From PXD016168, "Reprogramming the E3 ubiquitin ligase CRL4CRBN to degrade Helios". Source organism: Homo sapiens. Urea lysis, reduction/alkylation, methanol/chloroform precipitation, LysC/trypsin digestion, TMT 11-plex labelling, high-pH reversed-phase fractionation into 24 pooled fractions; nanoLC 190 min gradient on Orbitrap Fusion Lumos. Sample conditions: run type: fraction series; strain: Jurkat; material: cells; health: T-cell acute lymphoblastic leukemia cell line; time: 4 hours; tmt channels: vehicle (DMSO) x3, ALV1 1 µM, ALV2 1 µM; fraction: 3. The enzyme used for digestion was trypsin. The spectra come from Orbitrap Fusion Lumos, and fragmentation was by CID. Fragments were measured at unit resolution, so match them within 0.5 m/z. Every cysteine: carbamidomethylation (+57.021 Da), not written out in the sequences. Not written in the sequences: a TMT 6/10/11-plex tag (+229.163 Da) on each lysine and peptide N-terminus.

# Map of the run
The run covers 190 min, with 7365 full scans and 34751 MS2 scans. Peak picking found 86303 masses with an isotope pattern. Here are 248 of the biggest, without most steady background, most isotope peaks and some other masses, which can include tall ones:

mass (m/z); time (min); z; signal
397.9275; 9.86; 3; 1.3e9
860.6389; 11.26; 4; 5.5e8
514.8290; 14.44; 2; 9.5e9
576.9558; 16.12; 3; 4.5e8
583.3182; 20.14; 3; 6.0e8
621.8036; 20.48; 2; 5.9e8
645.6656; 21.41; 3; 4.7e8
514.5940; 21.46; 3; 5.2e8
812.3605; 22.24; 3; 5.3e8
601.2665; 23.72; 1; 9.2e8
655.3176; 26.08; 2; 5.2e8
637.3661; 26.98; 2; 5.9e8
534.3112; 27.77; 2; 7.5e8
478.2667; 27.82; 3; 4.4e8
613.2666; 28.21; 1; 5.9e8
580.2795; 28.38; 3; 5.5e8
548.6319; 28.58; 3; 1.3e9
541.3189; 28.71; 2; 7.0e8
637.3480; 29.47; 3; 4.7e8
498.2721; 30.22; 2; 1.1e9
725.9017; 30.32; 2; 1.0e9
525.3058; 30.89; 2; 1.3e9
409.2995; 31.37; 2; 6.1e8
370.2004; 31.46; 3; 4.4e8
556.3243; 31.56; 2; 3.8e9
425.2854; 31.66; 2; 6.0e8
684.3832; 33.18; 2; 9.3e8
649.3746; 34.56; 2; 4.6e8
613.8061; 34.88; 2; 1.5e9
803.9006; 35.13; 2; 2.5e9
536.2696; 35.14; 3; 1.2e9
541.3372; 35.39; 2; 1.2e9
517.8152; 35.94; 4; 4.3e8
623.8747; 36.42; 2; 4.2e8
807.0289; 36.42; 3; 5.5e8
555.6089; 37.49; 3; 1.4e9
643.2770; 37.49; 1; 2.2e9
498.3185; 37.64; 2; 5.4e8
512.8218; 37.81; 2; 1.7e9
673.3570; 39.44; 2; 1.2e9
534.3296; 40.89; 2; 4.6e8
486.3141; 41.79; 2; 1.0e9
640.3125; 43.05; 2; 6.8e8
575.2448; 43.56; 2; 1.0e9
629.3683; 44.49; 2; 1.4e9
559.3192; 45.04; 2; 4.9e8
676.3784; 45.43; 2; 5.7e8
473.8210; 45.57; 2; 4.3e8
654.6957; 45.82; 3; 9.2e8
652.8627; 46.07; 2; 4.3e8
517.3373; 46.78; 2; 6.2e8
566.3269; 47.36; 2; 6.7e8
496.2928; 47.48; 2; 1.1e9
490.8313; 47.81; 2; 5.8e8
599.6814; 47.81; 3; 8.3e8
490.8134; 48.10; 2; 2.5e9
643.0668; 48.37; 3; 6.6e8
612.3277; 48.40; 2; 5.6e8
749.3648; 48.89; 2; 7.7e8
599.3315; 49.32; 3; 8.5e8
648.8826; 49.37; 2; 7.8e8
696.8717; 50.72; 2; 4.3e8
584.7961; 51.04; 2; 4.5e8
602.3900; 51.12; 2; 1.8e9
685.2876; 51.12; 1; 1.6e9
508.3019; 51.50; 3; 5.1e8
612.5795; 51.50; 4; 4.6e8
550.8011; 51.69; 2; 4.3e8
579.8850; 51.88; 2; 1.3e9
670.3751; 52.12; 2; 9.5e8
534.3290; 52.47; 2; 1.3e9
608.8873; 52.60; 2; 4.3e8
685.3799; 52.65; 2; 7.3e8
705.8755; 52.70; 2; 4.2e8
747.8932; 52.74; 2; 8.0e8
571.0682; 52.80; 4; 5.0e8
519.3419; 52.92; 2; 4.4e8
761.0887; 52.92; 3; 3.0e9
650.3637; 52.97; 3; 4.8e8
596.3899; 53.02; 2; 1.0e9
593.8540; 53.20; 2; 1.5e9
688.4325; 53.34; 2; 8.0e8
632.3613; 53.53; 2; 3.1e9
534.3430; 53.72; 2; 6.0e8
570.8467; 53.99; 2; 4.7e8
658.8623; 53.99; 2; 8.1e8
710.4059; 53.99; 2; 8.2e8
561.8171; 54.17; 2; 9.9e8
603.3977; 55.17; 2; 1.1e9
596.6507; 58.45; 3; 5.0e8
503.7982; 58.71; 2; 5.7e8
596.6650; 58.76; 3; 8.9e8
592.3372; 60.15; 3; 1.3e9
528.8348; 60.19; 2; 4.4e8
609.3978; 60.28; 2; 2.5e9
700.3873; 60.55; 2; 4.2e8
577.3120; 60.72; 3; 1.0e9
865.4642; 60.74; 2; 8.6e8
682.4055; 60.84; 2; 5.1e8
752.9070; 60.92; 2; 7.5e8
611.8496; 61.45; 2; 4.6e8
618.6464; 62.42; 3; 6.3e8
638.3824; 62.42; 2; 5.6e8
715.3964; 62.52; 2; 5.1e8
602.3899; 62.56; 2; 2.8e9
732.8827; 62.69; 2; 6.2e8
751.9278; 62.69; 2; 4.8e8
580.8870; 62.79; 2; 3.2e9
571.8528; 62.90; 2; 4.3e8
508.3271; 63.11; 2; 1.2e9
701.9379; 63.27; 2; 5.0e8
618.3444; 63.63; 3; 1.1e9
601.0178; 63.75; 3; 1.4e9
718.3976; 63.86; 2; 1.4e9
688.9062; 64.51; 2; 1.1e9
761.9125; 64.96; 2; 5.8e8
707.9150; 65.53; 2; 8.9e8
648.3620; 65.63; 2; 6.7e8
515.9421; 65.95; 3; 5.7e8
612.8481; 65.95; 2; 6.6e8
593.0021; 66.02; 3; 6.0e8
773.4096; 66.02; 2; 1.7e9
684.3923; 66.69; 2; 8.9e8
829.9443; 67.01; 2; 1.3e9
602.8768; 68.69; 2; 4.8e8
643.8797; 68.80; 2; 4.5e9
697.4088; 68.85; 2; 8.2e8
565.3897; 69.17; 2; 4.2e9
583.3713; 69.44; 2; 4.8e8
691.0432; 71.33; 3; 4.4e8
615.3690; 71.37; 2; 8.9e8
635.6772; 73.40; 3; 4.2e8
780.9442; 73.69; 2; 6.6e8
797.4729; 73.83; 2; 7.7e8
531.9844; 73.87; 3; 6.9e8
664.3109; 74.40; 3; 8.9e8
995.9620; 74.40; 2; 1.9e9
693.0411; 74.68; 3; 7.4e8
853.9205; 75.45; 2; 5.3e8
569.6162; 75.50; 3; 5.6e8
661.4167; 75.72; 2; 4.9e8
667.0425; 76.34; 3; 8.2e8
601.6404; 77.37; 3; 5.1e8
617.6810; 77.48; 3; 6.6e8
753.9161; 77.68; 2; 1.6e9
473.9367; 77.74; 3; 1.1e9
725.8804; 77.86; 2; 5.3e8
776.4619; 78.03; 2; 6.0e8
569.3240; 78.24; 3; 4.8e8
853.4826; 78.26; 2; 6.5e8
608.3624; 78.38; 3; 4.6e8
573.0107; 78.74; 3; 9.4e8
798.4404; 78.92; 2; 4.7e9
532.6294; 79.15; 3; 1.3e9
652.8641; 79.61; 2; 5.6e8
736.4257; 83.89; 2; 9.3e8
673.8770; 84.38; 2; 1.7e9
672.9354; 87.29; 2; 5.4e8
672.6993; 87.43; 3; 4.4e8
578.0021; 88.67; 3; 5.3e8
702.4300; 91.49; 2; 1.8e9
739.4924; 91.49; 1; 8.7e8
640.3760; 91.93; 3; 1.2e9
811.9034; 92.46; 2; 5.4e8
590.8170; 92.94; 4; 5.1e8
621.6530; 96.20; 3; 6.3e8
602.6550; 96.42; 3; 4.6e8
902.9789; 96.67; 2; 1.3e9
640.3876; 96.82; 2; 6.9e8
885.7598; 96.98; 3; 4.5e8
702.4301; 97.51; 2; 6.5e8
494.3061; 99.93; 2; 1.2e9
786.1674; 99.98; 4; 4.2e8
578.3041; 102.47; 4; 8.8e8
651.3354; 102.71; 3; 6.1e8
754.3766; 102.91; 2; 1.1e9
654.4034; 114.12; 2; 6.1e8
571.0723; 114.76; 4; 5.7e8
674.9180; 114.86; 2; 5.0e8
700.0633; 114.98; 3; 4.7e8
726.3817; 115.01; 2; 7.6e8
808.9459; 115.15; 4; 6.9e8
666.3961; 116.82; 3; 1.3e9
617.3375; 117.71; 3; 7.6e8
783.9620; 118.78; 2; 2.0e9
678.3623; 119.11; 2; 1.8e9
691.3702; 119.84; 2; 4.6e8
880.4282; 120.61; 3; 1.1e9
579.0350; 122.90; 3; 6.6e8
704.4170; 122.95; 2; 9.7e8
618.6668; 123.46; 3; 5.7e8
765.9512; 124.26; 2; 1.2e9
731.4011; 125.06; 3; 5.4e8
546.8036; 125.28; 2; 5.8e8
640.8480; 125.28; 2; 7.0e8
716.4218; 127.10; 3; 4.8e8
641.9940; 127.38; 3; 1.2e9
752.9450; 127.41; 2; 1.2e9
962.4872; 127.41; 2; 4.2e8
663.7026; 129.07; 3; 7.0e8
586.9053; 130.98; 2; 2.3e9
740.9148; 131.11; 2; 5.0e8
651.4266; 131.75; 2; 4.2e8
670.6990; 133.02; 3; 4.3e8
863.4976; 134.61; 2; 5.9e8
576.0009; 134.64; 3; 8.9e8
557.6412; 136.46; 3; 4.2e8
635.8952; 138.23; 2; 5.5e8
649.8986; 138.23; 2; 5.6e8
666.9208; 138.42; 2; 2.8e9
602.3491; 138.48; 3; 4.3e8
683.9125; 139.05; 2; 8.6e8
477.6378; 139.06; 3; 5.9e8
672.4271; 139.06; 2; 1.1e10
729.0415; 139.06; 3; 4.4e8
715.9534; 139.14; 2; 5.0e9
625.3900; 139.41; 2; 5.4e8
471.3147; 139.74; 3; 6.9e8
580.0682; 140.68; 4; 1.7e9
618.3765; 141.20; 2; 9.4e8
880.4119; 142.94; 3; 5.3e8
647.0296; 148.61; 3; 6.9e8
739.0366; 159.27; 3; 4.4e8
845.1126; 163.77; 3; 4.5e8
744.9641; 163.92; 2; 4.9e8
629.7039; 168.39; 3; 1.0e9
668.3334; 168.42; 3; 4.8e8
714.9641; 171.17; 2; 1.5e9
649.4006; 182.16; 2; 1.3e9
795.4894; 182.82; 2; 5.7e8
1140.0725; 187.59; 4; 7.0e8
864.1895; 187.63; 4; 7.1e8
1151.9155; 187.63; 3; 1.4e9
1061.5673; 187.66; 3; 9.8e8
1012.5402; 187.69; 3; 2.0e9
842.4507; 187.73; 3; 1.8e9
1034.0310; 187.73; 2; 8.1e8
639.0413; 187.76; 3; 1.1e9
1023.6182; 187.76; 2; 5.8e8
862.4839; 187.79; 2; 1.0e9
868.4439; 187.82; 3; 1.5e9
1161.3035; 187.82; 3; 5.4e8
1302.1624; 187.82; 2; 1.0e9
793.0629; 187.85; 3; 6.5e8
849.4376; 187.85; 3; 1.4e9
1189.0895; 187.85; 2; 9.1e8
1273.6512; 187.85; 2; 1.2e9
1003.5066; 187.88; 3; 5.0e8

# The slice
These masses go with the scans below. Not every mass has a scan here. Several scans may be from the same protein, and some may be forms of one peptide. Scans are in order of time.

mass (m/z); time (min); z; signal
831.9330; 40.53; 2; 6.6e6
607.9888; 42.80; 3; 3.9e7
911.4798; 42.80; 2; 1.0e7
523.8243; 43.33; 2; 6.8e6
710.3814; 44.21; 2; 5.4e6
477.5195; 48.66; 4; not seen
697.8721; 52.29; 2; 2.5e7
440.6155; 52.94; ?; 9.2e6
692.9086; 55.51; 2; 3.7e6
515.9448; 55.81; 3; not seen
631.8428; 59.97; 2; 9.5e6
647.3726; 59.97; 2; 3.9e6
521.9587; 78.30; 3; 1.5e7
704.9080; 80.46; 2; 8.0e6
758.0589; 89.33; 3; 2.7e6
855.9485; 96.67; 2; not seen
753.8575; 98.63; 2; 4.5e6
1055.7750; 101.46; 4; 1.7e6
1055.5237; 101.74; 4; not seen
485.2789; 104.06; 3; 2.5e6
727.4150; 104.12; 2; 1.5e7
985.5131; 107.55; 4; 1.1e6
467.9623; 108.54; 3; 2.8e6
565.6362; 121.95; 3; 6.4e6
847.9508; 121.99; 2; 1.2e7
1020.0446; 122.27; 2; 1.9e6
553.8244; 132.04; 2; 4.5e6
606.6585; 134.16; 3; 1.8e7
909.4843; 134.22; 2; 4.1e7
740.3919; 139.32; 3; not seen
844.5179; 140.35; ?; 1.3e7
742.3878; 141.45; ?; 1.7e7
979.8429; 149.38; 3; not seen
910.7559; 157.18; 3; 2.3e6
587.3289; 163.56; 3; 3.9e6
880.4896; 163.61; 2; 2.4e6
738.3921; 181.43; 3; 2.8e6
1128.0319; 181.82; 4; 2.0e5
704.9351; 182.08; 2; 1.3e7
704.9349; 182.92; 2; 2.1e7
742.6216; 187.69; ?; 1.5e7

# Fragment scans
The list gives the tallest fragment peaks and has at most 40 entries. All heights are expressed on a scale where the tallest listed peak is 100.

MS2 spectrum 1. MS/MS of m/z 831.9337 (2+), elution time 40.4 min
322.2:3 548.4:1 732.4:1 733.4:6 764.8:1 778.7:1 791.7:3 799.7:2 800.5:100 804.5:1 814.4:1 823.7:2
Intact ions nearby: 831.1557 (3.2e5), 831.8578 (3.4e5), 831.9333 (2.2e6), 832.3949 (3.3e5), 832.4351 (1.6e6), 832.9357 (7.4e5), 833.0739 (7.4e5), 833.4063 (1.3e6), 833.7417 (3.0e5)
Peak identities:
* 548.4 = y3
Likeliest peptide: GYQM(+15.99)NFETAK (0.40)
Source protein: Non-selective voltage-gated ion channel VDAC1 (VDAC1, P21796), if the peptide is right

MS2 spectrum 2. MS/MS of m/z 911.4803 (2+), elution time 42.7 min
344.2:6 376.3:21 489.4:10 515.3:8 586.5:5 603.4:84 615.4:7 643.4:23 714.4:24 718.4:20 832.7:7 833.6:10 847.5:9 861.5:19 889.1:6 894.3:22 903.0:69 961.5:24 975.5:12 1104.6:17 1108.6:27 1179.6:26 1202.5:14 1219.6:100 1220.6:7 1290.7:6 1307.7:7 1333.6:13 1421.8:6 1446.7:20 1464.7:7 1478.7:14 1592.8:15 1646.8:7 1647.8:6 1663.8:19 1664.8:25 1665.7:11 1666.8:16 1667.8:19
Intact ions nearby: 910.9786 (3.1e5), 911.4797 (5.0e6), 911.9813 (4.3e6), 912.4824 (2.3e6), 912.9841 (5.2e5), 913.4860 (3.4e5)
Peak identities:
* 376.3 = y1
* 489.4 = y2
* 603.4 = y3
* 718.4 = y4
* 847.5 = y5
* 961.5 = y6
* 1108.6 = y7
* 1179.6 = y8
* 1307.7 = y9
* 1421.8 = y10
* 1478.7 = y11
* 344.2 = b1
* 515.3 = b3
* 643.4 = b4
* 714.4 = b5
* 861.5 = b6
* 975.5 = b7
* 1104.6 = b8
* 1219.6 = b9
* 1333.6 = b10
* 1446.7 = b11
* 586.5 = y3-NH3
* 1290.7 = y9-NH3
* 1202.5 = b9-NH3
* 615.4 = a4
* 1220.6 = b9+i
Likeliest peptide: NGNQAFNEDNLK (0.99)
Source protein: Ragulator complex protein LAMTOR2 (LAMTOR2, Q9Y2Q5)

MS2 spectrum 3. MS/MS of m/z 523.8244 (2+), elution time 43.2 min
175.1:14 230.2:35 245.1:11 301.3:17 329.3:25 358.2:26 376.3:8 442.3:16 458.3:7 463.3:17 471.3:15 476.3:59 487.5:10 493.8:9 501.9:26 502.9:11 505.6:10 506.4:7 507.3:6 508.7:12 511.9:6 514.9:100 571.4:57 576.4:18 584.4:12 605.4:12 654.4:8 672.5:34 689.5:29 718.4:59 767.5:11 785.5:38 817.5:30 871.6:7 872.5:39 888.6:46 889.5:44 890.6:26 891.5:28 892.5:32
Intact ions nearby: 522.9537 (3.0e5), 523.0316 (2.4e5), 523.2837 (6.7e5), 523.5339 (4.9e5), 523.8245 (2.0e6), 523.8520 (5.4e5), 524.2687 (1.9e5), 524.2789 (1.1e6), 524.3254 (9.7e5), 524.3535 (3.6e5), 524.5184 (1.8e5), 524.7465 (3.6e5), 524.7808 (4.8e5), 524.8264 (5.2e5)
Peak identities:
* 175.1 = y1
* 476.3 = y4
* 605.4 = y5
* 718.4 = y6
* 329.3 = b1
* 442.3 = b2
* 571.4 = b3
* 672.5 = b4
* 785.5 = b5
* 872.5 = b6
* 245.1 = y2-NH3
* 358.2 = y3-NH3
* 458.3 = y4-H2O
* 654.4 = b4-H2O
* 767.5 = b5-H2O
* 301.3 = a1
* 514.9 = precursor-H2O²⁺
Likeliest peptide: VIETLSR (0.99)
Source protein: Guanine nucleotide exchange factor VAV3 (VAV3, Q9UKW4)

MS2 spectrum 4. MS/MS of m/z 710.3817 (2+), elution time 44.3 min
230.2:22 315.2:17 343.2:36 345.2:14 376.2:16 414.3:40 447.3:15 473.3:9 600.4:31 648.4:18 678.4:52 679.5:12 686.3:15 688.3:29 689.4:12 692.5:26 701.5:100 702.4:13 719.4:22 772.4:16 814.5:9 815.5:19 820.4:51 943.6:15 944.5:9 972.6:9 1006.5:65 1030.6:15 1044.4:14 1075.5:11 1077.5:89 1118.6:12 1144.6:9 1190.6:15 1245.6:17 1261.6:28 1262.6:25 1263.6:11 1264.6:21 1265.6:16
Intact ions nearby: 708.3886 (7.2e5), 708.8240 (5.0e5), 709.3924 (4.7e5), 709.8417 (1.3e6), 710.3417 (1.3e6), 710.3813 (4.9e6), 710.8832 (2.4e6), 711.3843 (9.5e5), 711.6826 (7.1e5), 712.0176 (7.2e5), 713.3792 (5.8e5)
Peak identities:
* 648.4 = y6
* 719.4 = y7
* 820.4 = y8
* 1006.5 = y9
* 1077.5 = y10
* 343.2 = b1
* 414.3 = b2
* 600.4 = b3
* 772.4 = b5
* 943.6 = b7
* 1030.6 = b8
* 1144.6 = b9
* 1245.6 = b10
* 315.2 = a1
* 944.5 = b7+i
Likeliest peptide: LAWTAGNSNTR (0.99)
Source protein: Non-selective voltage-gated ion channel VDAC1 (VDAC1, P21796)

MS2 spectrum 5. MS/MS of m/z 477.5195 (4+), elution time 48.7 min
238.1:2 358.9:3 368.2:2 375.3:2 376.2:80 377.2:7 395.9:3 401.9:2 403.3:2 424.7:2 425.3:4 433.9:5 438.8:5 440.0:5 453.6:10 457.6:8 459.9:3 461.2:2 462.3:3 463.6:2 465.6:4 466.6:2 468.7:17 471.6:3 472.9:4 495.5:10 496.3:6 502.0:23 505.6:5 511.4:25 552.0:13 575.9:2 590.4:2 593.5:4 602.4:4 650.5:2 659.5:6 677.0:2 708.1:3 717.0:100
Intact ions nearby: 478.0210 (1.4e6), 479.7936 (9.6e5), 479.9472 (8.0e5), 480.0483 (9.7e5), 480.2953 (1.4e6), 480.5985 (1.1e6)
Peak identities:
* 376.2 = y1
* 590.4 = y3
* 459.9 = y6²⁺
* 495.5 = b6²⁺
* 552.0 = b7²⁺
* 602.4 = b8²⁺
* 659.5 = b9²⁺
* 717.0 = b10²⁺
* 511.4 = b11³⁺
* 377.2 = y1+i
Likeliest peptide: WHGEHLLTNDVK (0.99)
Source protein: B-cell lymphoma/leukemia 11B (BCL11B, Q9C0K0)

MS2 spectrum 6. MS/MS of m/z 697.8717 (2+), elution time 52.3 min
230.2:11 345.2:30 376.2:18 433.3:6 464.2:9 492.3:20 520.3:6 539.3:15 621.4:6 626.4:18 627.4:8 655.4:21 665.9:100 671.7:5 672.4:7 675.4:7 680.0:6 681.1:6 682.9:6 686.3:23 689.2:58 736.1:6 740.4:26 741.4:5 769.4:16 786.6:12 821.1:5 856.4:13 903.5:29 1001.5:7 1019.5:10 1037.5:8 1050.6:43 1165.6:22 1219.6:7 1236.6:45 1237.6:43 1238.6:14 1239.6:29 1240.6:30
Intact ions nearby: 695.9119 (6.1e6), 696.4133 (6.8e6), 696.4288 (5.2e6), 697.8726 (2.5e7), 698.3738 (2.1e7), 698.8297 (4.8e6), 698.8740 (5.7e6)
Peak identities:
* 376.2 = y1
* 539.3 = y2
* 626.4 = y3
* 740.4 = y4
* 903.5 = y5
* 1050.6 = y6
* 345.2 = b1
* 492.3 = b2
* 655.4 = b3
* 769.4 = b4
* 856.4 = b5
* 1019.5 = b6
* 1001.5 = b6-H2O
* 464.2 = a2
* 689.2 = precursor-H2O²⁺
Likeliest peptide: DFYNSYK (0.99)
Source protein: Tetratricopeptide repeat protein 14 (TTC14, Q96N46)

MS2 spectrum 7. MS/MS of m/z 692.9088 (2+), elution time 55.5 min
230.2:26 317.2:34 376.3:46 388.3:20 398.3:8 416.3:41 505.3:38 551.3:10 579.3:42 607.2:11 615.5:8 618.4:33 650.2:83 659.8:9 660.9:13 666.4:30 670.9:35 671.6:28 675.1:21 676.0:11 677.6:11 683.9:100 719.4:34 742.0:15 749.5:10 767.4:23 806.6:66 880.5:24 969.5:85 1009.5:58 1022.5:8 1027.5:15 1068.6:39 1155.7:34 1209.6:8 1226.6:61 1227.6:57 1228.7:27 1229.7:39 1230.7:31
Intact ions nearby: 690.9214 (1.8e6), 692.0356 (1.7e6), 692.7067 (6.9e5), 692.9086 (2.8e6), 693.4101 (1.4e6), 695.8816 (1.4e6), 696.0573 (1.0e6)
Peak identities:
* 376.3 = y1
* 505.3 = y2
* 618.4 = y3
* 719.4 = y4
* 806.6 = y5
* 969.5 = y6
* 1068.6 = y7
* 317.2 = b1
* 416.3 = b2
* 579.3 = b3
* 666.4 = b4
* 767.4 = b5
* 880.5 = b6
* 1009.5 = b7
* 398.3 = b2-H2O
* 749.5 = b5-H2O
* 388.3 = a2
* 551.3 = a3
* 683.9 = precursor-H2O²⁺
Likeliest peptide: SVYSTLEK (0.99)
Source protein: B-cell lymphoma/leukemia 11B (BCL11B, Q9C0K0) (or a close relative)

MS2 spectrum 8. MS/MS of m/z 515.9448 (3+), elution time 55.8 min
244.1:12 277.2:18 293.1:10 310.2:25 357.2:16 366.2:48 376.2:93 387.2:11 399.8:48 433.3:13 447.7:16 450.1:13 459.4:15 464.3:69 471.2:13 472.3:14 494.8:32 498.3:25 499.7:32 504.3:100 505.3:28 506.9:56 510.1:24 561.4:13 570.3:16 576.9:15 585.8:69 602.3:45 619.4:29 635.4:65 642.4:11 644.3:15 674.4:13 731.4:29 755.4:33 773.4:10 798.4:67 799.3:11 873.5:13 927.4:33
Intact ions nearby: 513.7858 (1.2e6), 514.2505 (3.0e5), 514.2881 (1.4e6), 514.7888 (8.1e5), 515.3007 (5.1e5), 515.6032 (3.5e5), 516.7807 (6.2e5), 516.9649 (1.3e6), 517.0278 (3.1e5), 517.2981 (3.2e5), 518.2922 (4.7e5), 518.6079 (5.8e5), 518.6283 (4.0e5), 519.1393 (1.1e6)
Peak identities:
* 376.2 = y1
* 505.3 = y2
* 619.4 = y3
* 310.2 = y3²⁺
* 602.3 = y7²⁺
* 472.3 = b2
* 635.4 = b3
* 798.4 = b4
* 399.8 = b4²⁺
* 927.4 = b5
* 464.3 = b5²⁺
* 585.8 = b7²⁺
* 731.4 = y4-NH3
* 576.9 = b7-H2O²⁺
* 510.1 = precursor-H2O³⁺
* 799.3 = b4+i
Likeliest peptide: LEYYENEK (0.99)
Source protein: Insulin receptor substrate 1 (IRS1, P35568)

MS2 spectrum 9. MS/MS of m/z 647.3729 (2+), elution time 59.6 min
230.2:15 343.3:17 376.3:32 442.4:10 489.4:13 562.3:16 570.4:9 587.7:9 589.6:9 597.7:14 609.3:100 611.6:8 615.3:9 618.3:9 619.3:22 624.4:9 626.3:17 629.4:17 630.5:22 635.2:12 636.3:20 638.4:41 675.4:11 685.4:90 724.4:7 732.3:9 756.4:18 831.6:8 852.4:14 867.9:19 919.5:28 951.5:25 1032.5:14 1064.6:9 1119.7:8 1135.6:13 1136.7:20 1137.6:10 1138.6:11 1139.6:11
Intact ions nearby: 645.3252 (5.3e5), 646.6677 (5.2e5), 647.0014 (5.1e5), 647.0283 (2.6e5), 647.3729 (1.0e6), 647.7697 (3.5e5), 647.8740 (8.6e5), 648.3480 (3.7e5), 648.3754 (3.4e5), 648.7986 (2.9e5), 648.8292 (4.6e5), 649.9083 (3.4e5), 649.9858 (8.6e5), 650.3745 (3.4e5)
Peak identities:
* 609.3 = y5
* 724.4 = y6
* 852.4 = y7
* 951.5 = y8
* 343.3 = b1
* 442.4 = b2
* 570.4 = b3
* 685.4 = b4
* 756.4 = b5
* 919.5 = b6
* 1032.5 = b7
* 1119.7 = b8
* 638.4 = precursor-H2O²⁺
Likeliest peptide: LVQDAYLSR (0.99)
Source protein: Plexin-A1 (PLXNA1, Q9UIW2)

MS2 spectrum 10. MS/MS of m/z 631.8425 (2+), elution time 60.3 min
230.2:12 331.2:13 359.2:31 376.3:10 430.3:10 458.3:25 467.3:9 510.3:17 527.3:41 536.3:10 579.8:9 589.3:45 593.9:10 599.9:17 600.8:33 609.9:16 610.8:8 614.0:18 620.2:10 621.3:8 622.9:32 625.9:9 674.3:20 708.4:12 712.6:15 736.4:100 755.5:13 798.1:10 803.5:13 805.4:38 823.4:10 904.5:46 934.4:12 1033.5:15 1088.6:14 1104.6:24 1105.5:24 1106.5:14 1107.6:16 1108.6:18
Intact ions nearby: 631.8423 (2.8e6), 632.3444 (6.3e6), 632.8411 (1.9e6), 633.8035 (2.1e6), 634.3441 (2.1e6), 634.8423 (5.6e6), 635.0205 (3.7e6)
Peak identities:
* 527.3 = y5
* 674.3 = y6
* 805.4 = y7
* 904.5 = y8
* 359.2 = b1
* 458.3 = b2
* 589.3 = b3
* 736.4 = b4
* 1088.6 = b8
* 510.3 = y5-NH3
* 331.2 = a1
* 708.4 = a4
* 430.3 = y4 or a2
* 622.9 = precursor-H2O²⁺
Likeliest peptide: EVMFPPGTR (0.99)
Source protein: RNA-binding protein Musashi homolog 2 (MSI2, Q96DH6)

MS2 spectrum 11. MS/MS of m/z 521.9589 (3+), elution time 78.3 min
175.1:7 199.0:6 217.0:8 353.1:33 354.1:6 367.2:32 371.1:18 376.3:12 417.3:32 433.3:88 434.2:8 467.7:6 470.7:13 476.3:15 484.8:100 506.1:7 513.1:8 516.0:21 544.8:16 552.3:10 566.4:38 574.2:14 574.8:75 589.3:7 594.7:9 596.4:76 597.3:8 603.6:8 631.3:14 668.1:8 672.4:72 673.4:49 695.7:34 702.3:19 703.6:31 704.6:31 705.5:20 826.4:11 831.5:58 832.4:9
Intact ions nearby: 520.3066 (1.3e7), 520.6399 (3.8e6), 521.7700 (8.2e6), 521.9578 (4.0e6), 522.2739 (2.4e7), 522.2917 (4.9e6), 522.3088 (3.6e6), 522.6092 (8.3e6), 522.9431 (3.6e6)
Peak identities:
* 376.3 = y1
* 433.3 = y2
* 217.0 = y2²⁺
* 596.4 = y3
* 367.2 = y4²⁺
* 544.8 = y7²⁺
* 476.3 = b2
* 589.3 = b3
* 702.3 = b4
* 831.5 = b5
* 484.8 = b6²⁺
* 566.4 = b7²⁺
* 594.7 = b8²⁺
* 516.0 = precursor-H2O³⁺
* 434.2 = y2+i
* 597.3 = y3+i
* 832.4 = b5+i
Likeliest peptide: MDLIEHYGK (0.99)
Source protein: GPN-loop GTPase 2 (GPN2, Q9H9Y4)

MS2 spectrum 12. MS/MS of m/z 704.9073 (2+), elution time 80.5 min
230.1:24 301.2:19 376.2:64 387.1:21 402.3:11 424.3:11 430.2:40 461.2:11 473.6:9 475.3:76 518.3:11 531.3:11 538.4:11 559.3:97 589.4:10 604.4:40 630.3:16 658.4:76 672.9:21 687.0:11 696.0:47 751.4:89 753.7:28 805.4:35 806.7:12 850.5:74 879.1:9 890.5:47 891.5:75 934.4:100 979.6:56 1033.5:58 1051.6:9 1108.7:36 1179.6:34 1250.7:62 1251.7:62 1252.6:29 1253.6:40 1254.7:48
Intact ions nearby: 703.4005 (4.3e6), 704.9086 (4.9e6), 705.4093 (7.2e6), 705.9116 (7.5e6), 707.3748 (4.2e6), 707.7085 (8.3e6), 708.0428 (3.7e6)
Peak identities:
* 376.2 = y1
* 475.3 = y2
* 604.4 = y3
* 751.4 = y4
* 850.5 = y5
* 979.6 = y6
* 1108.7 = y7
* 301.2 = b1
* 430.2 = b2
* 559.3 = b3
* 658.4 = b4
* 805.4 = b5
* 934.4 = b6
* 1033.5 = b7
* 402.3 = a2
* 531.3 = a3
* 630.3 = a4
* 696.0 = precursor-H2O²⁺
Likeliest peptide: AEEVFEVK (0.99)
Source protein: Neuralized-like protein 4 (NEURL4, Q96JN8)

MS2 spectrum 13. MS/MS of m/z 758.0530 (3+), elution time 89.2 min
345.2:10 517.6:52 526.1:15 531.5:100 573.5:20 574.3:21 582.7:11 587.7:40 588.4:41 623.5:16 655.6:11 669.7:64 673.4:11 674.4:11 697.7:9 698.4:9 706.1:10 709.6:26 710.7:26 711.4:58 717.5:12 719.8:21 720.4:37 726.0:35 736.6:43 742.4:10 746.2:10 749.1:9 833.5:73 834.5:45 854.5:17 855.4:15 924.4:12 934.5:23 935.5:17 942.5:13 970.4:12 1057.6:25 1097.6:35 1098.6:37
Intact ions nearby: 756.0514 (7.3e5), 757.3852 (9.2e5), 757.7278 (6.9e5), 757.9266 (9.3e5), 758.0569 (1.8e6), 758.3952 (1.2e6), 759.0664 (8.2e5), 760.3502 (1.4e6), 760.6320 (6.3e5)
Peak identities:
* 623.5 = y3
* 736.6 = y4
* 833.5 = y5
* 934.5 = y6
* 1097.6 = y7
* 588.4 = b8²⁺
* 669.7 = b9²⁺
* 720.4 = b10²⁺
* 711.4 = b10-H2O²⁺
* 834.5 = y5+i
* 935.5 = y6+i
Likeliest peptide: SLN(+0.98)YCGHIYTPISCK (0.75)
Source protein: Ubiquitin carboxyl-terminal hydrolase 7 (USP7, Q93009), if the peptide is right

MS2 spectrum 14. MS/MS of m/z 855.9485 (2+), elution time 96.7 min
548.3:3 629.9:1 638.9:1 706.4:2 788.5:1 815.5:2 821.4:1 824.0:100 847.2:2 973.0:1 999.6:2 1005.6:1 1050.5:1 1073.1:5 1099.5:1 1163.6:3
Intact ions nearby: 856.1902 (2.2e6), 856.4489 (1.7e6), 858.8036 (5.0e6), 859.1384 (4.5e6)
Peak identities:
* 548.3 = y4
* 1050.5 = b7
* 1163.6 = b8
Likeliest peptide: SM(+15.99)NQAICIPLYR (0.90)
Source protein: Anaphase-promoting complex subunit 4 (ANAPC4, Q9UJX5)

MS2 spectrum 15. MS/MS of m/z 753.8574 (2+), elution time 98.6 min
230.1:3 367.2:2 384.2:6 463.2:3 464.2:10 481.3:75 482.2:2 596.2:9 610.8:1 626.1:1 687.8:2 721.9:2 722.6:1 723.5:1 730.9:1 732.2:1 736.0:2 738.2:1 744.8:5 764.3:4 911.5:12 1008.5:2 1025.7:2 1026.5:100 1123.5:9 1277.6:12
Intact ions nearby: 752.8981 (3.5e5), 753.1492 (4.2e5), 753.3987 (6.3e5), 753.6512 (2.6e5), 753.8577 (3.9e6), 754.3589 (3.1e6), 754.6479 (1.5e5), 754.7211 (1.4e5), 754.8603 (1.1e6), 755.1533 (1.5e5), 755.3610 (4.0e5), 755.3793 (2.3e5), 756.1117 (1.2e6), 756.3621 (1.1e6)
Peak identities:
* 230.1 = y2
* 384.2 = y4
* 481.3 = y5
* 596.2 = y6
* 764.3 = b5
* 911.5 = b6
* 1026.5 = b7
* 1123.5 = b8
* 1277.6 = b10
* 367.2 = y4-NH3
* 463.2 = y5-H2O
* 464.2 = y5-NH3
* 1008.5 = b7-H2O
* 744.8 = precursor-H2O²⁺
* 482.2 = y5+i
Likeliest peptide: FGNSEFDPPGPN (0.90)
Source protein: Eukaryotic translation initiation factor 3 subunit G (EIF3G, O75821)

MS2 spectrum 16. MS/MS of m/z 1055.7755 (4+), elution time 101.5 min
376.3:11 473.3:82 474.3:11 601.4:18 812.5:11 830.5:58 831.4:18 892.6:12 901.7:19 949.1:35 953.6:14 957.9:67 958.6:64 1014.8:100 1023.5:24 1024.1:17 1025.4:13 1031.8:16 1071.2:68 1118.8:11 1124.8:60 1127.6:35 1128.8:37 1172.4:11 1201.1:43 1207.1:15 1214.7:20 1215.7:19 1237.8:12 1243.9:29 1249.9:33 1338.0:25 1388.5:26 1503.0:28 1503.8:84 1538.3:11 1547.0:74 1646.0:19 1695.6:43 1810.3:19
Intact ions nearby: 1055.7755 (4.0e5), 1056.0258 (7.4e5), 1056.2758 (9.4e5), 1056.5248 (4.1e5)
Peak identities:
* 376.3 = y1
* 473.3 = y2
* 601.4 = y3
* 830.5 = y6
* 1127.6 = y9
* 1214.7 = y10
* 901.7 = b14²⁺
* 957.9 = b15²⁺
* 1014.8 = b16²⁺
* 1071.2 = b17²⁺
* 1128.8 = b18²⁺
* 1172.4 = b19²⁺
* 1338.0 = b22²⁺
* 1388.5 = b23²⁺
* 1547.0 = b26²⁺
* 1646.0 = b28²⁺
* 1695.6 = b29²⁺
* 1810.3 = b32²⁺
* 812.5 = y6-H2O
* 474.3 = y2+i
* 831.4 = y6+i
Likeliest peptide: SNQCLHLNNDSSTTIIIDSSDETTESPTVGTAQPK as its M+1 isotope (0.85)
Source protein: Zinc fingers and homeoboxes protein 1 (ZHX1, Q9UKY1)

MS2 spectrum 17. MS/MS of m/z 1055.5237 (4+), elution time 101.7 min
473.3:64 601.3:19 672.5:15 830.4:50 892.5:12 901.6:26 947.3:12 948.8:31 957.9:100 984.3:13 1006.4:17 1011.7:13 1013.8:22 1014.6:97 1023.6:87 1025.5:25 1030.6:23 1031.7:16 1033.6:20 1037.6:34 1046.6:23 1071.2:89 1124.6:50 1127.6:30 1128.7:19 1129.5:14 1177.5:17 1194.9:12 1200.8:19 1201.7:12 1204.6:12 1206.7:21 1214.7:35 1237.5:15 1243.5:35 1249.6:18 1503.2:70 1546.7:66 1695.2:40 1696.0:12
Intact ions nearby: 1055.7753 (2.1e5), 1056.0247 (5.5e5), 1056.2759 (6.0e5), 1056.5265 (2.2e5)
Peak identities:
* 473.3 = y2
* 601.3 = y3
* 830.4 = y6
* 1030.6 = y8
* 1127.6 = y9
* 1214.7 = y10
* 901.6 = b14²⁺
* 957.9 = b15²⁺
* 1014.6 = b16²⁺
* 1071.2 = b17²⁺
* 1503.2 = b25²⁺
* 1546.7 = b26²⁺
* 1695.2 = b29²⁺
* 1206.7 = b20-H2O²⁺
* 672.5 = y4 or y11²⁺
* 1031.7 = y8+i
Likeliest peptide: SNQCLHLNNDSSTTIIIDSSDETTESPTVGTAQPK (0.90)
Source protein: Zinc fingers and homeoboxes protein 1 (ZHX1, Q9UKY1)

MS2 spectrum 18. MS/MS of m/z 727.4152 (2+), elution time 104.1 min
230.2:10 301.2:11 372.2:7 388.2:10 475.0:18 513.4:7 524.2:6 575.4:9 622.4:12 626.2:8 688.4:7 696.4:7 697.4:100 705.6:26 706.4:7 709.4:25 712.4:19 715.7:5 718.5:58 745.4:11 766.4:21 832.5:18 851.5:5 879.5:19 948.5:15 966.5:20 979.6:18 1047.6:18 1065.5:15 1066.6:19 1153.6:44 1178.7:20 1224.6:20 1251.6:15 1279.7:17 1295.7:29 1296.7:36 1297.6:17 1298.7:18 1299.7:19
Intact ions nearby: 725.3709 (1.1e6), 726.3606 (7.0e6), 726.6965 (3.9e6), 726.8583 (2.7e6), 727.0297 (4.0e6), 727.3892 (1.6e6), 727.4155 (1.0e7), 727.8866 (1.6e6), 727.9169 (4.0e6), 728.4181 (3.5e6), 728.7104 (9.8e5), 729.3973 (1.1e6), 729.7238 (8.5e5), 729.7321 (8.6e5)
Peak identities:
* 575.4 = y5
* 688.4 = y6
* 745.4 = y7
* 832.5 = y8
* 979.6 = y9
* 1066.6 = y10
* 1153.6 = y11
* 301.2 = b1
* 388.2 = b2
* 622.4 = b4
* 709.4 = b5
* 766.4 = b6
* 879.5 = b7
* 966.5 = b8
* 1065.5 = b9
* 1178.7 = b10
* 1279.7 = b11
* 372.2 = y3-NH3
* 948.5 = b8-H2O
* 1047.6 = b9-H2O
* 851.5 = a7
* 718.5 = precursor-H2O²⁺
Likeliest peptide: ASSFSGISVLTR (0.99)
Source protein: R3H domain-containing protein 1 (R3HDM1, Q15032)

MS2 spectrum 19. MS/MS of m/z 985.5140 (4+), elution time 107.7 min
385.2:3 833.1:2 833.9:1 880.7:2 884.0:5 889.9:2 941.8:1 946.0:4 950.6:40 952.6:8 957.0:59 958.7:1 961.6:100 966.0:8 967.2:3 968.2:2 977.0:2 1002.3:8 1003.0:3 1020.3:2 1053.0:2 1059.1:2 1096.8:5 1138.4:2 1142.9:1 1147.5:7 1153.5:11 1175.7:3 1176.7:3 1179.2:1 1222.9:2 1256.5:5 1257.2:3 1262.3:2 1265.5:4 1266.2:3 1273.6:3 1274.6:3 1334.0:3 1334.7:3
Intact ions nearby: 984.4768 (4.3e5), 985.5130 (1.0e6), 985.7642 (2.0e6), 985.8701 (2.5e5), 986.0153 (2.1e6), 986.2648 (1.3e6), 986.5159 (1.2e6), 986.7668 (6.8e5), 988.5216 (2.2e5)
Peak identities:
* 385.2 = y3
* 952.6 = y8
* 1273.6 = y11
* 833.1 = b13²⁺
* 1002.3 = b17²⁺
* 1265.5 = b23²⁺
* 1175.7 = y11-H3PO4
* 1334.7 = b10-H2O
Likeliest peptide: QENIAGPCRPAQLPAVAPIAASSHPHSSVITS(+79.97)PLR (0.60); else QENIAGPCRPAQLPAVAPIAASSHPHSS(+79.97)VITSPLR (0.10); else QENIAGPCRPAQLPAVAPIAASSHPHS(+79.97)SVITSPLR (0.05); else QENIAGPCRPAQLPAVAPIAASSHPHSSVIT(+79.97)SPLR (0.05)
Source protein: B-cell lymphoma/leukemia 11B (BCL11B, Q9C0K0)

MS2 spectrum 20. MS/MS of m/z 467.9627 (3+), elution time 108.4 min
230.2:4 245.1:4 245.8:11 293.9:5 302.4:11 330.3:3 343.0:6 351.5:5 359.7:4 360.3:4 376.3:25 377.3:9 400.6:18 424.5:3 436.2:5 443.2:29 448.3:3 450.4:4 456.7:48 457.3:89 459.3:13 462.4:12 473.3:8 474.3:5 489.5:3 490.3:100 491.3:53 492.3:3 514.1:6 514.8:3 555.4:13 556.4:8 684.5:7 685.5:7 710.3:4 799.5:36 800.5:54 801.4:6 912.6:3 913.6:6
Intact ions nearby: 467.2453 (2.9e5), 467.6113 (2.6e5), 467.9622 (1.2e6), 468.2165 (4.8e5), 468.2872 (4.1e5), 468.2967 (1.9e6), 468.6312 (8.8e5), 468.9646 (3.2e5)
Peak identities:
* 376.3 = y1
* 490.3 = y2
* 245.8 = y2²⁺
* 302.4 = y3²⁺
* 359.7 = y4²⁺
* 424.5 = y5²⁺
* 555.4 = b3
* 684.5 = b4
* 799.5 = b5
* 400.6 = b5²⁺
* 912.6 = b6
* 456.7 = b6²⁺
* 473.3 = y2-NH3
* 462.4 = precursor-H2O³⁺
* 377.3 = y1+i
Likeliest peptide: LLVEDINK (0.99)
Source protein: Zinc transporter ZIP10 (SLC39A10, Q9ULF5)

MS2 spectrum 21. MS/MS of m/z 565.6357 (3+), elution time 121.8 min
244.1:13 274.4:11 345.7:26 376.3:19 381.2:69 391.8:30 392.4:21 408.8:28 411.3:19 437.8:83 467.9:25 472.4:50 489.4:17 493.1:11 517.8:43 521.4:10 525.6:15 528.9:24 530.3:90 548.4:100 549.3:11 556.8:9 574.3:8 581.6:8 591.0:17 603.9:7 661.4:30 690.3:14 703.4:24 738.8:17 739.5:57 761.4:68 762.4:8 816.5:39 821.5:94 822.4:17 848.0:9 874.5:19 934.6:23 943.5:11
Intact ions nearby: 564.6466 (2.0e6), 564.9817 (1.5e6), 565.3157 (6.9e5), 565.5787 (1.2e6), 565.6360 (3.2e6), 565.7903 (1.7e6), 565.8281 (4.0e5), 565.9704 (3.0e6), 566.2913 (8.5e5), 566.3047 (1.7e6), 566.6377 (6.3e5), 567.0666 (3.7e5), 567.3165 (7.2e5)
Peak identities:
* 548.4 = y4
* 661.4 = y5
* 821.5 = y6
* 411.3 = y6²⁺
* 934.6 = y7
* 467.9 = y7²⁺
* 690.3 = b4
* 761.4 = b5
* 381.2 = b5²⁺
* 874.5 = b6
* 437.8 = b6²⁺
* 517.8 = b7²⁺
* 574.3 = b8²⁺
* 530.3 = y4-H2O
* 549.3 = y4+i
* 762.4 = b5+i
* 822.4 = y6+i
Likeliest peptide: SMNQAICIPLYR (0.90)
Source protein: Anaphase-promoting complex subunit 4 (ANAPC4, Q9UJX5)

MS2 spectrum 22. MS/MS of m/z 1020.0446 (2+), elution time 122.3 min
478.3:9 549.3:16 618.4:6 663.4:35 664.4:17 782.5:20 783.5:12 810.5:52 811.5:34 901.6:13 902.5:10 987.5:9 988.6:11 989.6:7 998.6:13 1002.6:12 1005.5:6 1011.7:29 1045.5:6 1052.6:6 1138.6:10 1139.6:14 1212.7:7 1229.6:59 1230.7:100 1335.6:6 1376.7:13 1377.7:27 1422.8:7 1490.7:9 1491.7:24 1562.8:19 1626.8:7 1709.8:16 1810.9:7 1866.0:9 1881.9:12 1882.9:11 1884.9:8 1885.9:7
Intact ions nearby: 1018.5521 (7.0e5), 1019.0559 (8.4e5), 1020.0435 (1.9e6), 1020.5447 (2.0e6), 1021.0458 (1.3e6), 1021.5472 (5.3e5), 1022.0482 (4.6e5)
Peak identities:
* 618.4 = y6
* 901.6 = y9
* 988.6 = y10
* 1045.5 = y11
* 1229.6 = y13
* 1376.7 = y14
* 1490.7 = y15
* 478.3 = b2
* 549.3 = b3
* 663.4 = b4
* 810.5 = b5
* 1138.6 = b9
* 1212.7 = y13-NH3
* 1562.8 = b14-NH3
* 782.5 = a5
* 664.4 = b4+i
* 811.5 = b5+i
* 989.6 = y10+i
Likeliest peptide: TFANFPSGSPVSASTLAR (0.90)
Source protein: E3 ubiquitin-protein ligase XIAP (XIAP, P98170)

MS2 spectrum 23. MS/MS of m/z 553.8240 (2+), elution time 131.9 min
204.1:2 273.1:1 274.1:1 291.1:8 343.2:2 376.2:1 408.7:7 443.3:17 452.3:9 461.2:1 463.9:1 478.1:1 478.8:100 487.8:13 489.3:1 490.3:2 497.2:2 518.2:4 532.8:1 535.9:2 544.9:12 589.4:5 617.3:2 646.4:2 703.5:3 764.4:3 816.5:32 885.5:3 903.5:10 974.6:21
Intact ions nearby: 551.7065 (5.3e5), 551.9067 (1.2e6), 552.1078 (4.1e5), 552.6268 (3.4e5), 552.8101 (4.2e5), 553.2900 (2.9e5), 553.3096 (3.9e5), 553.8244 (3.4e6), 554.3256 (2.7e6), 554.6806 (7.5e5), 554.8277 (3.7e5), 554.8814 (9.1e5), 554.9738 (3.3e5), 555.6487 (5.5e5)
Peak identities:
* 204.1 = y2
* 291.1 = y3
* 518.2 = y6
* 764.4 = y8
* 343.2 = b1
* 490.3 = b2
* 589.4 = b3
* 646.4 = b4
* 703.5 = b5
* 816.5 = b6
* 903.5 = b7
* 974.6 = b8
* 443.3 = y5-H2O
* 885.5 = b7-H2O
* 544.9 = precursor-H2O²⁺
Likeliest peptide: IFVGGLSAN (0.99)
Source protein: RNA-binding protein Musashi homolog 2 (MSI2, Q96DH6)

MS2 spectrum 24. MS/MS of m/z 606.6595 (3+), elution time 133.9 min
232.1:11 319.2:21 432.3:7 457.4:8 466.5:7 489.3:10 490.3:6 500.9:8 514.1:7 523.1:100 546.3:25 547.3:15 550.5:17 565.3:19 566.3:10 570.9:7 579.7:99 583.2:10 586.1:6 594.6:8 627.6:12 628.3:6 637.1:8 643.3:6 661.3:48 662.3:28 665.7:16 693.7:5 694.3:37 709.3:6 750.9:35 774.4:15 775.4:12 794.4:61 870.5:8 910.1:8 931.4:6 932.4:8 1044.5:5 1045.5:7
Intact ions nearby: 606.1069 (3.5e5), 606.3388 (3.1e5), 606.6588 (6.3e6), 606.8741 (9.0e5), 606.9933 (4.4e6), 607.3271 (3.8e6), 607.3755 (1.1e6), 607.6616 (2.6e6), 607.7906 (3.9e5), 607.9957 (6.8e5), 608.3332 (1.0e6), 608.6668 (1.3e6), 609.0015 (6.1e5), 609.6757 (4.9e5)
Peak identities:
* 232.1 = y2
* 319.2 = y3
* 432.3 = y4
* 489.3 = y5
* 546.3 = y6
* 661.3 = y7
* 774.4 = y8
* 627.6 = y13²⁺
* 565.3 = b3
* 931.4 = b7
* 1044.5 = b8
* 523.1 = b8²⁺
* 579.7 = b9²⁺
* 637.1 = b10²⁺
* 665.7 = b11²⁺
* 694.3 = b12²⁺
* 643.3 = y7-H2O
* 870.5 = y9-NH3
Likeliest peptide: FSTPPGDLLDGGLSGR (0.99)
Source protein: B-cell lymphoma/leukemia 11B (BCL11B, Q9C0K0)

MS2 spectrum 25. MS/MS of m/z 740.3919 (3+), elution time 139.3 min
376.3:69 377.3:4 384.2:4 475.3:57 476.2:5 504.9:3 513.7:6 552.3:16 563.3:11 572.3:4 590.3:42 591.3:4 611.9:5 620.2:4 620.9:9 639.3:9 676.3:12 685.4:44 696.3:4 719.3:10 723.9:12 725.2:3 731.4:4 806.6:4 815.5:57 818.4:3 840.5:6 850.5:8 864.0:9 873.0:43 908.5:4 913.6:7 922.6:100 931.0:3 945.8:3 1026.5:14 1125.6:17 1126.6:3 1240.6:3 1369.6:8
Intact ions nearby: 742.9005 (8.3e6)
Peak identities:
* 376.3 = y1
* 475.3 = y2
* 590.3 = y3
* 850.5 = y5
* 384.2 = b2
* 552.3 = b4
* 639.3 = b5
* 696.3 = b6
* 840.5 = b8
* 1026.5 = b10
* 513.7 = b10²⁺
* 1125.6 = b11
* 563.3 = b11²⁺
* 1240.6 = b12
* 620.9 = b12²⁺
* 1369.6 = b13
* 685.4 = b13²⁺
* 815.5 = b15²⁺
* 873.0 = b16²⁺
* 922.6 = b17²⁺
* 572.3 = y3-H2O
* 719.3 = y4-H2O
* 504.9 = b10-H2O²⁺
* 611.9 = b12-H2O²⁺
* 676.3 = b13-H2O²⁺
* 806.6 = b15-H2O²⁺
* 864.0 = b16-H2O²⁺
* 913.6 = b17-H2O²⁺
* 377.3 = y1+i
* 476.2 = y2+i
* 591.3 = y3+i
* 1126.6 = b11+i
Likeliest peptide: PGPASGGSGEVDELFDVK (0.99)
Source protein: Coatomer subunit epsilon (COPE, O14579)

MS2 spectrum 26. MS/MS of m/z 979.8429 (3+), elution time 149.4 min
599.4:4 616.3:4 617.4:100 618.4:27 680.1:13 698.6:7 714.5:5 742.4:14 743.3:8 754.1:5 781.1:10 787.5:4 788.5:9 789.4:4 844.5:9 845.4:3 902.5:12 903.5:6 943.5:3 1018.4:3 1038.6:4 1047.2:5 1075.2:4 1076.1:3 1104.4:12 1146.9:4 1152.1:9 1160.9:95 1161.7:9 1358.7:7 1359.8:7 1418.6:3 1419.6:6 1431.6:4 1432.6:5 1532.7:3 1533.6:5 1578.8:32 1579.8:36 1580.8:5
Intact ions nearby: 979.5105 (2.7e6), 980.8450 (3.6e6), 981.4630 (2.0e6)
Peak identities:
* 617.4 = y4
* 787.5 = y6
* 844.5 = y7
* 943.5 = y8
* 1358.7 = y12
* 680.1 = y12²⁺
* 1075.2 = y19²⁺
* 788.5 = b6
* 902.5 = b7
* 1431.6 = b12
* 1578.8 = b13
* 1047.2 = b18²⁺
* 1104.4 = b20²⁺
* 1160.9 = b21²⁺
* 599.4 = y4-H2O
* 781.1 = b13-H2O²⁺
* 618.4 = y4+i
* 789.4 = b6+i
* 845.4 = y7+i
* 903.5 = b7+i
* 1359.8 = y12+i
* 1579.8 = b13+i
Likeliest peptide: SISASINPEDSTFPACSVGGIPGSK as its M+1 isotope (0.90)
Source protein: Mdm2-binding protein (MTBP, Q96DY7)

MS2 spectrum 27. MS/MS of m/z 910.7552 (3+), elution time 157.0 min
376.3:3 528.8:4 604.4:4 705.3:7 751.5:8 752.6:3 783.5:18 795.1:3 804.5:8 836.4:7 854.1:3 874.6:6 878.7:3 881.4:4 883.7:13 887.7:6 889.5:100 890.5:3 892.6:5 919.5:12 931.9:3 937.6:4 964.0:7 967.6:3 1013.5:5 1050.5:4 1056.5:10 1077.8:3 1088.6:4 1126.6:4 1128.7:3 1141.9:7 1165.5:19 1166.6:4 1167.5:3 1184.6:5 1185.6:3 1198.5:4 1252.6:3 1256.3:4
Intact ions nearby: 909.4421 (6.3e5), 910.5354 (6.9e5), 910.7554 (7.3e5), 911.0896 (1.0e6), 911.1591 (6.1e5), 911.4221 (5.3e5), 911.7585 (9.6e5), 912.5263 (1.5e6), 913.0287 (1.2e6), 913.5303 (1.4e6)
Peak identities:
* 705.3 = y5
* 804.5 = y6
* 919.5 = y7
* 1056.5 = y8
* 528.8 = y8²⁺
* 1184.6 = y9
* 783.5 = y12²⁺
* 836.4 = b5
* 937.6 = b6
* 1050.5 = b7
* 1165.5 = b8
* 1252.6 = b9
* 964.0 = b14²⁺
* 1013.5 = b15²⁺
* 1185.6 = y9+i
Likeliest peptide: SFGWETLDSFM(+15.99)QHDVQELCR (0.99)
Source protein: Ubiquitin carboxyl-terminal hydrolase 7 (USP7, Q93009)

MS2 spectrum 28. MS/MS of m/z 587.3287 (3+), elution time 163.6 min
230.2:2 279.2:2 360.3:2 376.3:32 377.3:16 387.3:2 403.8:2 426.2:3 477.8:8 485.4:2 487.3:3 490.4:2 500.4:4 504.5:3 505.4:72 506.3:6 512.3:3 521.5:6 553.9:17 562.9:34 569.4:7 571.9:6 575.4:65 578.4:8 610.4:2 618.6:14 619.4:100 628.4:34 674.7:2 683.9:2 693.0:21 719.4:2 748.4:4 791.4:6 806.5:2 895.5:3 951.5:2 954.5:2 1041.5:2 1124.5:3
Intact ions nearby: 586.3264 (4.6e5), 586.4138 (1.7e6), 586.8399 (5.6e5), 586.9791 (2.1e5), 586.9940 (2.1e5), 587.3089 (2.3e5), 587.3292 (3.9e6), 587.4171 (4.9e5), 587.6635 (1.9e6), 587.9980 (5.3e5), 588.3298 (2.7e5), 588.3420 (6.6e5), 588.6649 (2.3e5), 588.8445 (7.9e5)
Relative to scan 7, the neutral mass is about 375.16 Da heavier. The peaks in common include that scan's y1, y2, y3, y4 and y5. Shifted by that mass: scan 7's b2 to 791.4 (b5 here), b3 to 954.5 (b6 here), b4 to 1041.5 (b7 here).
Peak identities:
* 376.3 = y1
* 505.4 = y2
* 618.6 = y3
* 719.4 = y4
* 806.5 = y5
* 578.4 = y8²⁺
* 791.4 = b5
* 954.5 = b6
* 477.8 = b6²⁺
* 1041.5 = b7
* 521.5 = b7²⁺
* 571.9 = b8²⁺
* 628.4 = b9²⁺
* 693.0 = b10²⁺
* 487.3 = y2-H2O
* 951.5 = y6-H2O
* 569.4 = y8-H2O²⁺
* 512.3 = b7-H2O²⁺
* 1124.5 = b8-H2O
* 562.9 = b8-H2O²⁺
* 619.4 = b9-H2O²⁺
* 506.3 = y2+i
Likeliest peptide: MPFSVYSTLEK (0.99)
Source protein: B-cell lymphoma/leukemia 11B (BCL11B, Q9C0K0) (or a close relative)

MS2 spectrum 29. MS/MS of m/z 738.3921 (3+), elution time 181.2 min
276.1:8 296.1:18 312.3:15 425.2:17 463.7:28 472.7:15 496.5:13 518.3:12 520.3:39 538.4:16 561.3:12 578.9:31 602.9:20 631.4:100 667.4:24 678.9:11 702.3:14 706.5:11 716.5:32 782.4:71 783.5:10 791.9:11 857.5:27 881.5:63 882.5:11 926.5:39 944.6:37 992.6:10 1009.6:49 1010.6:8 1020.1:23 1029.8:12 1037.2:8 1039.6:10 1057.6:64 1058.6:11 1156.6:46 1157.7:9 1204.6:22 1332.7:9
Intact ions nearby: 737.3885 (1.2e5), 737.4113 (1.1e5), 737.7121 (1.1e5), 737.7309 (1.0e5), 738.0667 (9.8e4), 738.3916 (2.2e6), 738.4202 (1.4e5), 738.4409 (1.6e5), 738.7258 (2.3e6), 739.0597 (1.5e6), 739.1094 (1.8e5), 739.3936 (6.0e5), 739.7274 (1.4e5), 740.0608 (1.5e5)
Peak identities:
* 312.3 = y2
* 425.2 = y3
* 538.4 = y4
* 667.4 = y5
* 782.4 = y6
* 881.5 = y7
* 1009.6 = y8
* 1156.6 = y9
* 578.9 = y9²⁺
* 678.9 = y11²⁺
* 791.9 = y13²⁺
* 518.3 = b2
* 631.4 = b3
* 857.5 = b5
* 944.6 = b6
* 472.7 = b6²⁺
* 1057.6 = b7
* 1204.6 = b8
* 602.9 = b8²⁺
* 1332.7 = b9
* 716.5 = b10²⁺
* 1020.1 = b15²⁺
* 520.3 = y4-H2O
* 992.6 = y8-NH3
* 926.5 = b6-H2O
* 1039.6 = b7-H2O
* 783.5 = y6+i
* 882.5 = y7+i
* 1010.6 = y8+i
* 1058.6 = b7+i
* 1157.7 = y9+i
Likeliest peptide: CQLPESIFQVDELLHR (0.99)
Source protein: E3 ISG15--protein ligase HERC5 (HERC5, Q9UII4)

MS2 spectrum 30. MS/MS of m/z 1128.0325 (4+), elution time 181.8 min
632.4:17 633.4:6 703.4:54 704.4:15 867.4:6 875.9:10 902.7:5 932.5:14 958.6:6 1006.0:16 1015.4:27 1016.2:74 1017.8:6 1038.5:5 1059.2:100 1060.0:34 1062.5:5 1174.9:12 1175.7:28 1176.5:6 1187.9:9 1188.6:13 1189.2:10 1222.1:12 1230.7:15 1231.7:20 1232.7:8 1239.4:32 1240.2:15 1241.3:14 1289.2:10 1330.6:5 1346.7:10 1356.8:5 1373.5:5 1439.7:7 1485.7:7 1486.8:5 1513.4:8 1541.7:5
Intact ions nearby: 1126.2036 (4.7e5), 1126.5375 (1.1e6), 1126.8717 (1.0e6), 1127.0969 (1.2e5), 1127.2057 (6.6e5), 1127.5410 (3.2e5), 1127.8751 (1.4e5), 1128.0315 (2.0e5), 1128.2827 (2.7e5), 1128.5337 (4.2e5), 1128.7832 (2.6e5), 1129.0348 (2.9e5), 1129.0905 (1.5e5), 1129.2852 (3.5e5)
Peak identities:
* 902.7 = y13²⁺
* 1059.2 = y16²⁺
* 1174.9 = y18²⁺
* 1239.4 = y19²⁺
* 632.4 = b4
* 703.4 = b5
* 958.6 = b8
* 1356.8 = b12
* 1485.7 = b13
* 1015.4 = b9 or y15²⁺
* 633.4 = b4+i
* 704.4 = b5+i
* 1486.8 = b13+i
Likeliest peptide: SDTVAPGTGIDLEFDADVQTMSPEASEYETCYVTSHK (0.90)
Source protein: Cleavage stimulation factor subunit 1 (CSTF1, Q05048)

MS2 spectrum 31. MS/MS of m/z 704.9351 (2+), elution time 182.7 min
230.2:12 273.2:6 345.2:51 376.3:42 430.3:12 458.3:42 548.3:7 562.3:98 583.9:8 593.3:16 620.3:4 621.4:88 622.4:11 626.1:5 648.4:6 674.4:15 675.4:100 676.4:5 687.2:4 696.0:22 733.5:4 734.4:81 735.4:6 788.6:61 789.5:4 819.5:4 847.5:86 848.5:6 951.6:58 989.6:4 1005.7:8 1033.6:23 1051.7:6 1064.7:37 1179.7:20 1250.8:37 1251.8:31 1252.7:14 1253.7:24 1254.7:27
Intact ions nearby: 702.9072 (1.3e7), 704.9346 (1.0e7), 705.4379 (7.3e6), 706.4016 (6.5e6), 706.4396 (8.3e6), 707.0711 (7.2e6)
Peak identities:
* 376.3 = y1
* 562.3 = y2
* 675.4 = y3
* 788.6 = y4
* 951.6 = y5
* 1064.7 = y6
* 345.2 = b1
* 458.3 = b2
* 621.4 = b3
* 734.4 = b4
* 847.5 = b5
* 1033.6 = b6
* 430.3 = a2
* 593.3 = a3
* 819.5 = a5
* 1005.7 = a6
* 696.0 = precursor-H2O²⁺
* 622.4 = b3+i
* 676.4 = y3+i
* 735.4 = b4+i
* 789.5 = y4+i
* 848.5 = b5+i
Likeliest peptide: DLYILWK (0.99)
Source protein: Dipeptidyl peptidase 3 (DPP3, Q9NY33)

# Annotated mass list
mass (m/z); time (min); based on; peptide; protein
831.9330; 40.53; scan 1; GYQM(+15.99)NFETAK (only a guess); VDAC1, if the peptide is right
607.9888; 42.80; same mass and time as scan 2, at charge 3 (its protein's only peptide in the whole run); NGNQAFNEDNLK; LAMTOR2 (rests on one peptide)
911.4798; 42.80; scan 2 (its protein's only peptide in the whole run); NGNQAFNEDNLK; LAMTOR2 (rests on one peptide)
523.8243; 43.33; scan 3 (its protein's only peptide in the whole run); VIETLSR; VAV3 (rests on one peptide)
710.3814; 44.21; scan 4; LAWTAGNSNTR; VDAC1
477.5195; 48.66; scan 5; WHGEHLLTNDVK; BCL11B
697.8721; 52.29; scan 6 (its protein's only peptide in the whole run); DFYNSYK; TTC14 (rests on one peptide)
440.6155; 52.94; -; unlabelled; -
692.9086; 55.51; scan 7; SVYSTLEK; BCL11B (or a close relative)
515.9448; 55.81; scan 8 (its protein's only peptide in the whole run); LEYYENEK; IRS1 (rests on one peptide)
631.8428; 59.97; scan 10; EVMFPPGTR; MSI2
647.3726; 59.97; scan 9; LVQDAYLSR; PLXNA1
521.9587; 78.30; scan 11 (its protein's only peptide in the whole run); MDLIEHYGK; GPN2 (rests on one peptide)
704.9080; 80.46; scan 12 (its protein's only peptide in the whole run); AEEVFEVK; NEURL4 (rests on one peptide)
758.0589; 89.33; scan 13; SLN(+0.98)YCGHIYTPISCK (uncertain); USP7, if the peptide is right
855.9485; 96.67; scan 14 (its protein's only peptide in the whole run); SM(+15.99)NQAICIPLYR; ANAPC4 (rests on one peptide)
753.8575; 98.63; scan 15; FGNSEFDPPGPN; EIF3G
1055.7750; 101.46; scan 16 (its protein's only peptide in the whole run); SNQCLHLNNDSSTTIIIDSSDETTESPTVGTAQPK as its M+1 isotope; ZHX1 (rests on one peptide)
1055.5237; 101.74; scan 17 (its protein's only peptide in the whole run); SNQCLHLNNDSSTTIIIDSSDETTESPTVGTAQPK; ZHX1 (rests on one peptide)
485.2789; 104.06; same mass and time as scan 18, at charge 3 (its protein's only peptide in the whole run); ASSFSGISVLTR; R3HDM1 (rests on one peptide)
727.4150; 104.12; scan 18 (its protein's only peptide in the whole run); ASSFSGISVLTR; R3HDM1 (rests on one peptide)
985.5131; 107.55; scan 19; QENIAGPCRPAQLPAVAPIAASSHPHSSVITS(+79.97)PLR (site uncertain); BCL11B
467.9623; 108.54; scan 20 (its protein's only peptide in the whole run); LLVEDINK; SLC39A10 (rests on one peptide)
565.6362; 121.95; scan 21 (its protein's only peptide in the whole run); SMNQAICIPLYR; ANAPC4 (rests on one peptide)
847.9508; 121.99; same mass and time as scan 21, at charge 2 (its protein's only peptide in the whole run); SMNQAICIPLYR; ANAPC4 (rests on one peptide)
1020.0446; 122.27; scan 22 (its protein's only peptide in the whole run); TFANFPSGSPVSASTLAR; XIAP (rests on one peptide)
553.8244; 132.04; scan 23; IFVGGLSAN; MSI2
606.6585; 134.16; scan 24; FSTPPGDLLDGGLSGR; BCL11B
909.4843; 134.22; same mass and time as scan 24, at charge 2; FSTPPGDLLDGGLSGR; BCL11B
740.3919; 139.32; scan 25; PGPASGGSGEVDELFDVK; COPE
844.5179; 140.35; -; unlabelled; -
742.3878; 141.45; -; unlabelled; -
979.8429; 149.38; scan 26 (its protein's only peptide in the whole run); SISASINPEDSTFPACSVGGIPGSK as its M+1 isotope; MTBP (rests on one peptide)
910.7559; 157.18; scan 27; SFGWETLDSFM(+15.99)QHDVQELCR; USP7
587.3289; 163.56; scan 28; MPFSVYSTLEK; BCL11B (or a close relative)
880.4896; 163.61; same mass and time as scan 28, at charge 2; MPFSVYSTLEK; BCL11B (or a close relative)
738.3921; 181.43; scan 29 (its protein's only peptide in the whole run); CQLPESIFQVDELLHR; HERC5 (rests on one peptide)
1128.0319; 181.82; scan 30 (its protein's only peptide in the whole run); SDTVAPGTGIDLEFDADVQTMSPEASEYETCYVTSHK; CSTF1 (rests on one peptide)
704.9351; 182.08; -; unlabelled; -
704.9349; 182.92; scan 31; DLYILWK; DPP3
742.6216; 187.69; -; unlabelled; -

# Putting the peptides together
- Scans 5, 7, 19, 24 and 28: 5 peptides of B-cell lymphoma/leukemia 11B (BCL11B, Q9C0K0). These scans cover residues 138-172, 752-767, 861-871 and 876-887 of its 894 residues. 2 of the peptides could also come from a close relative.
- Scans 10 and 23: 2 peptides of RNA-binding protein Musashi homolog 2 (MSI2, Q96DH6). These scans cover residues 112-120 and 189-197 of its 328 residues.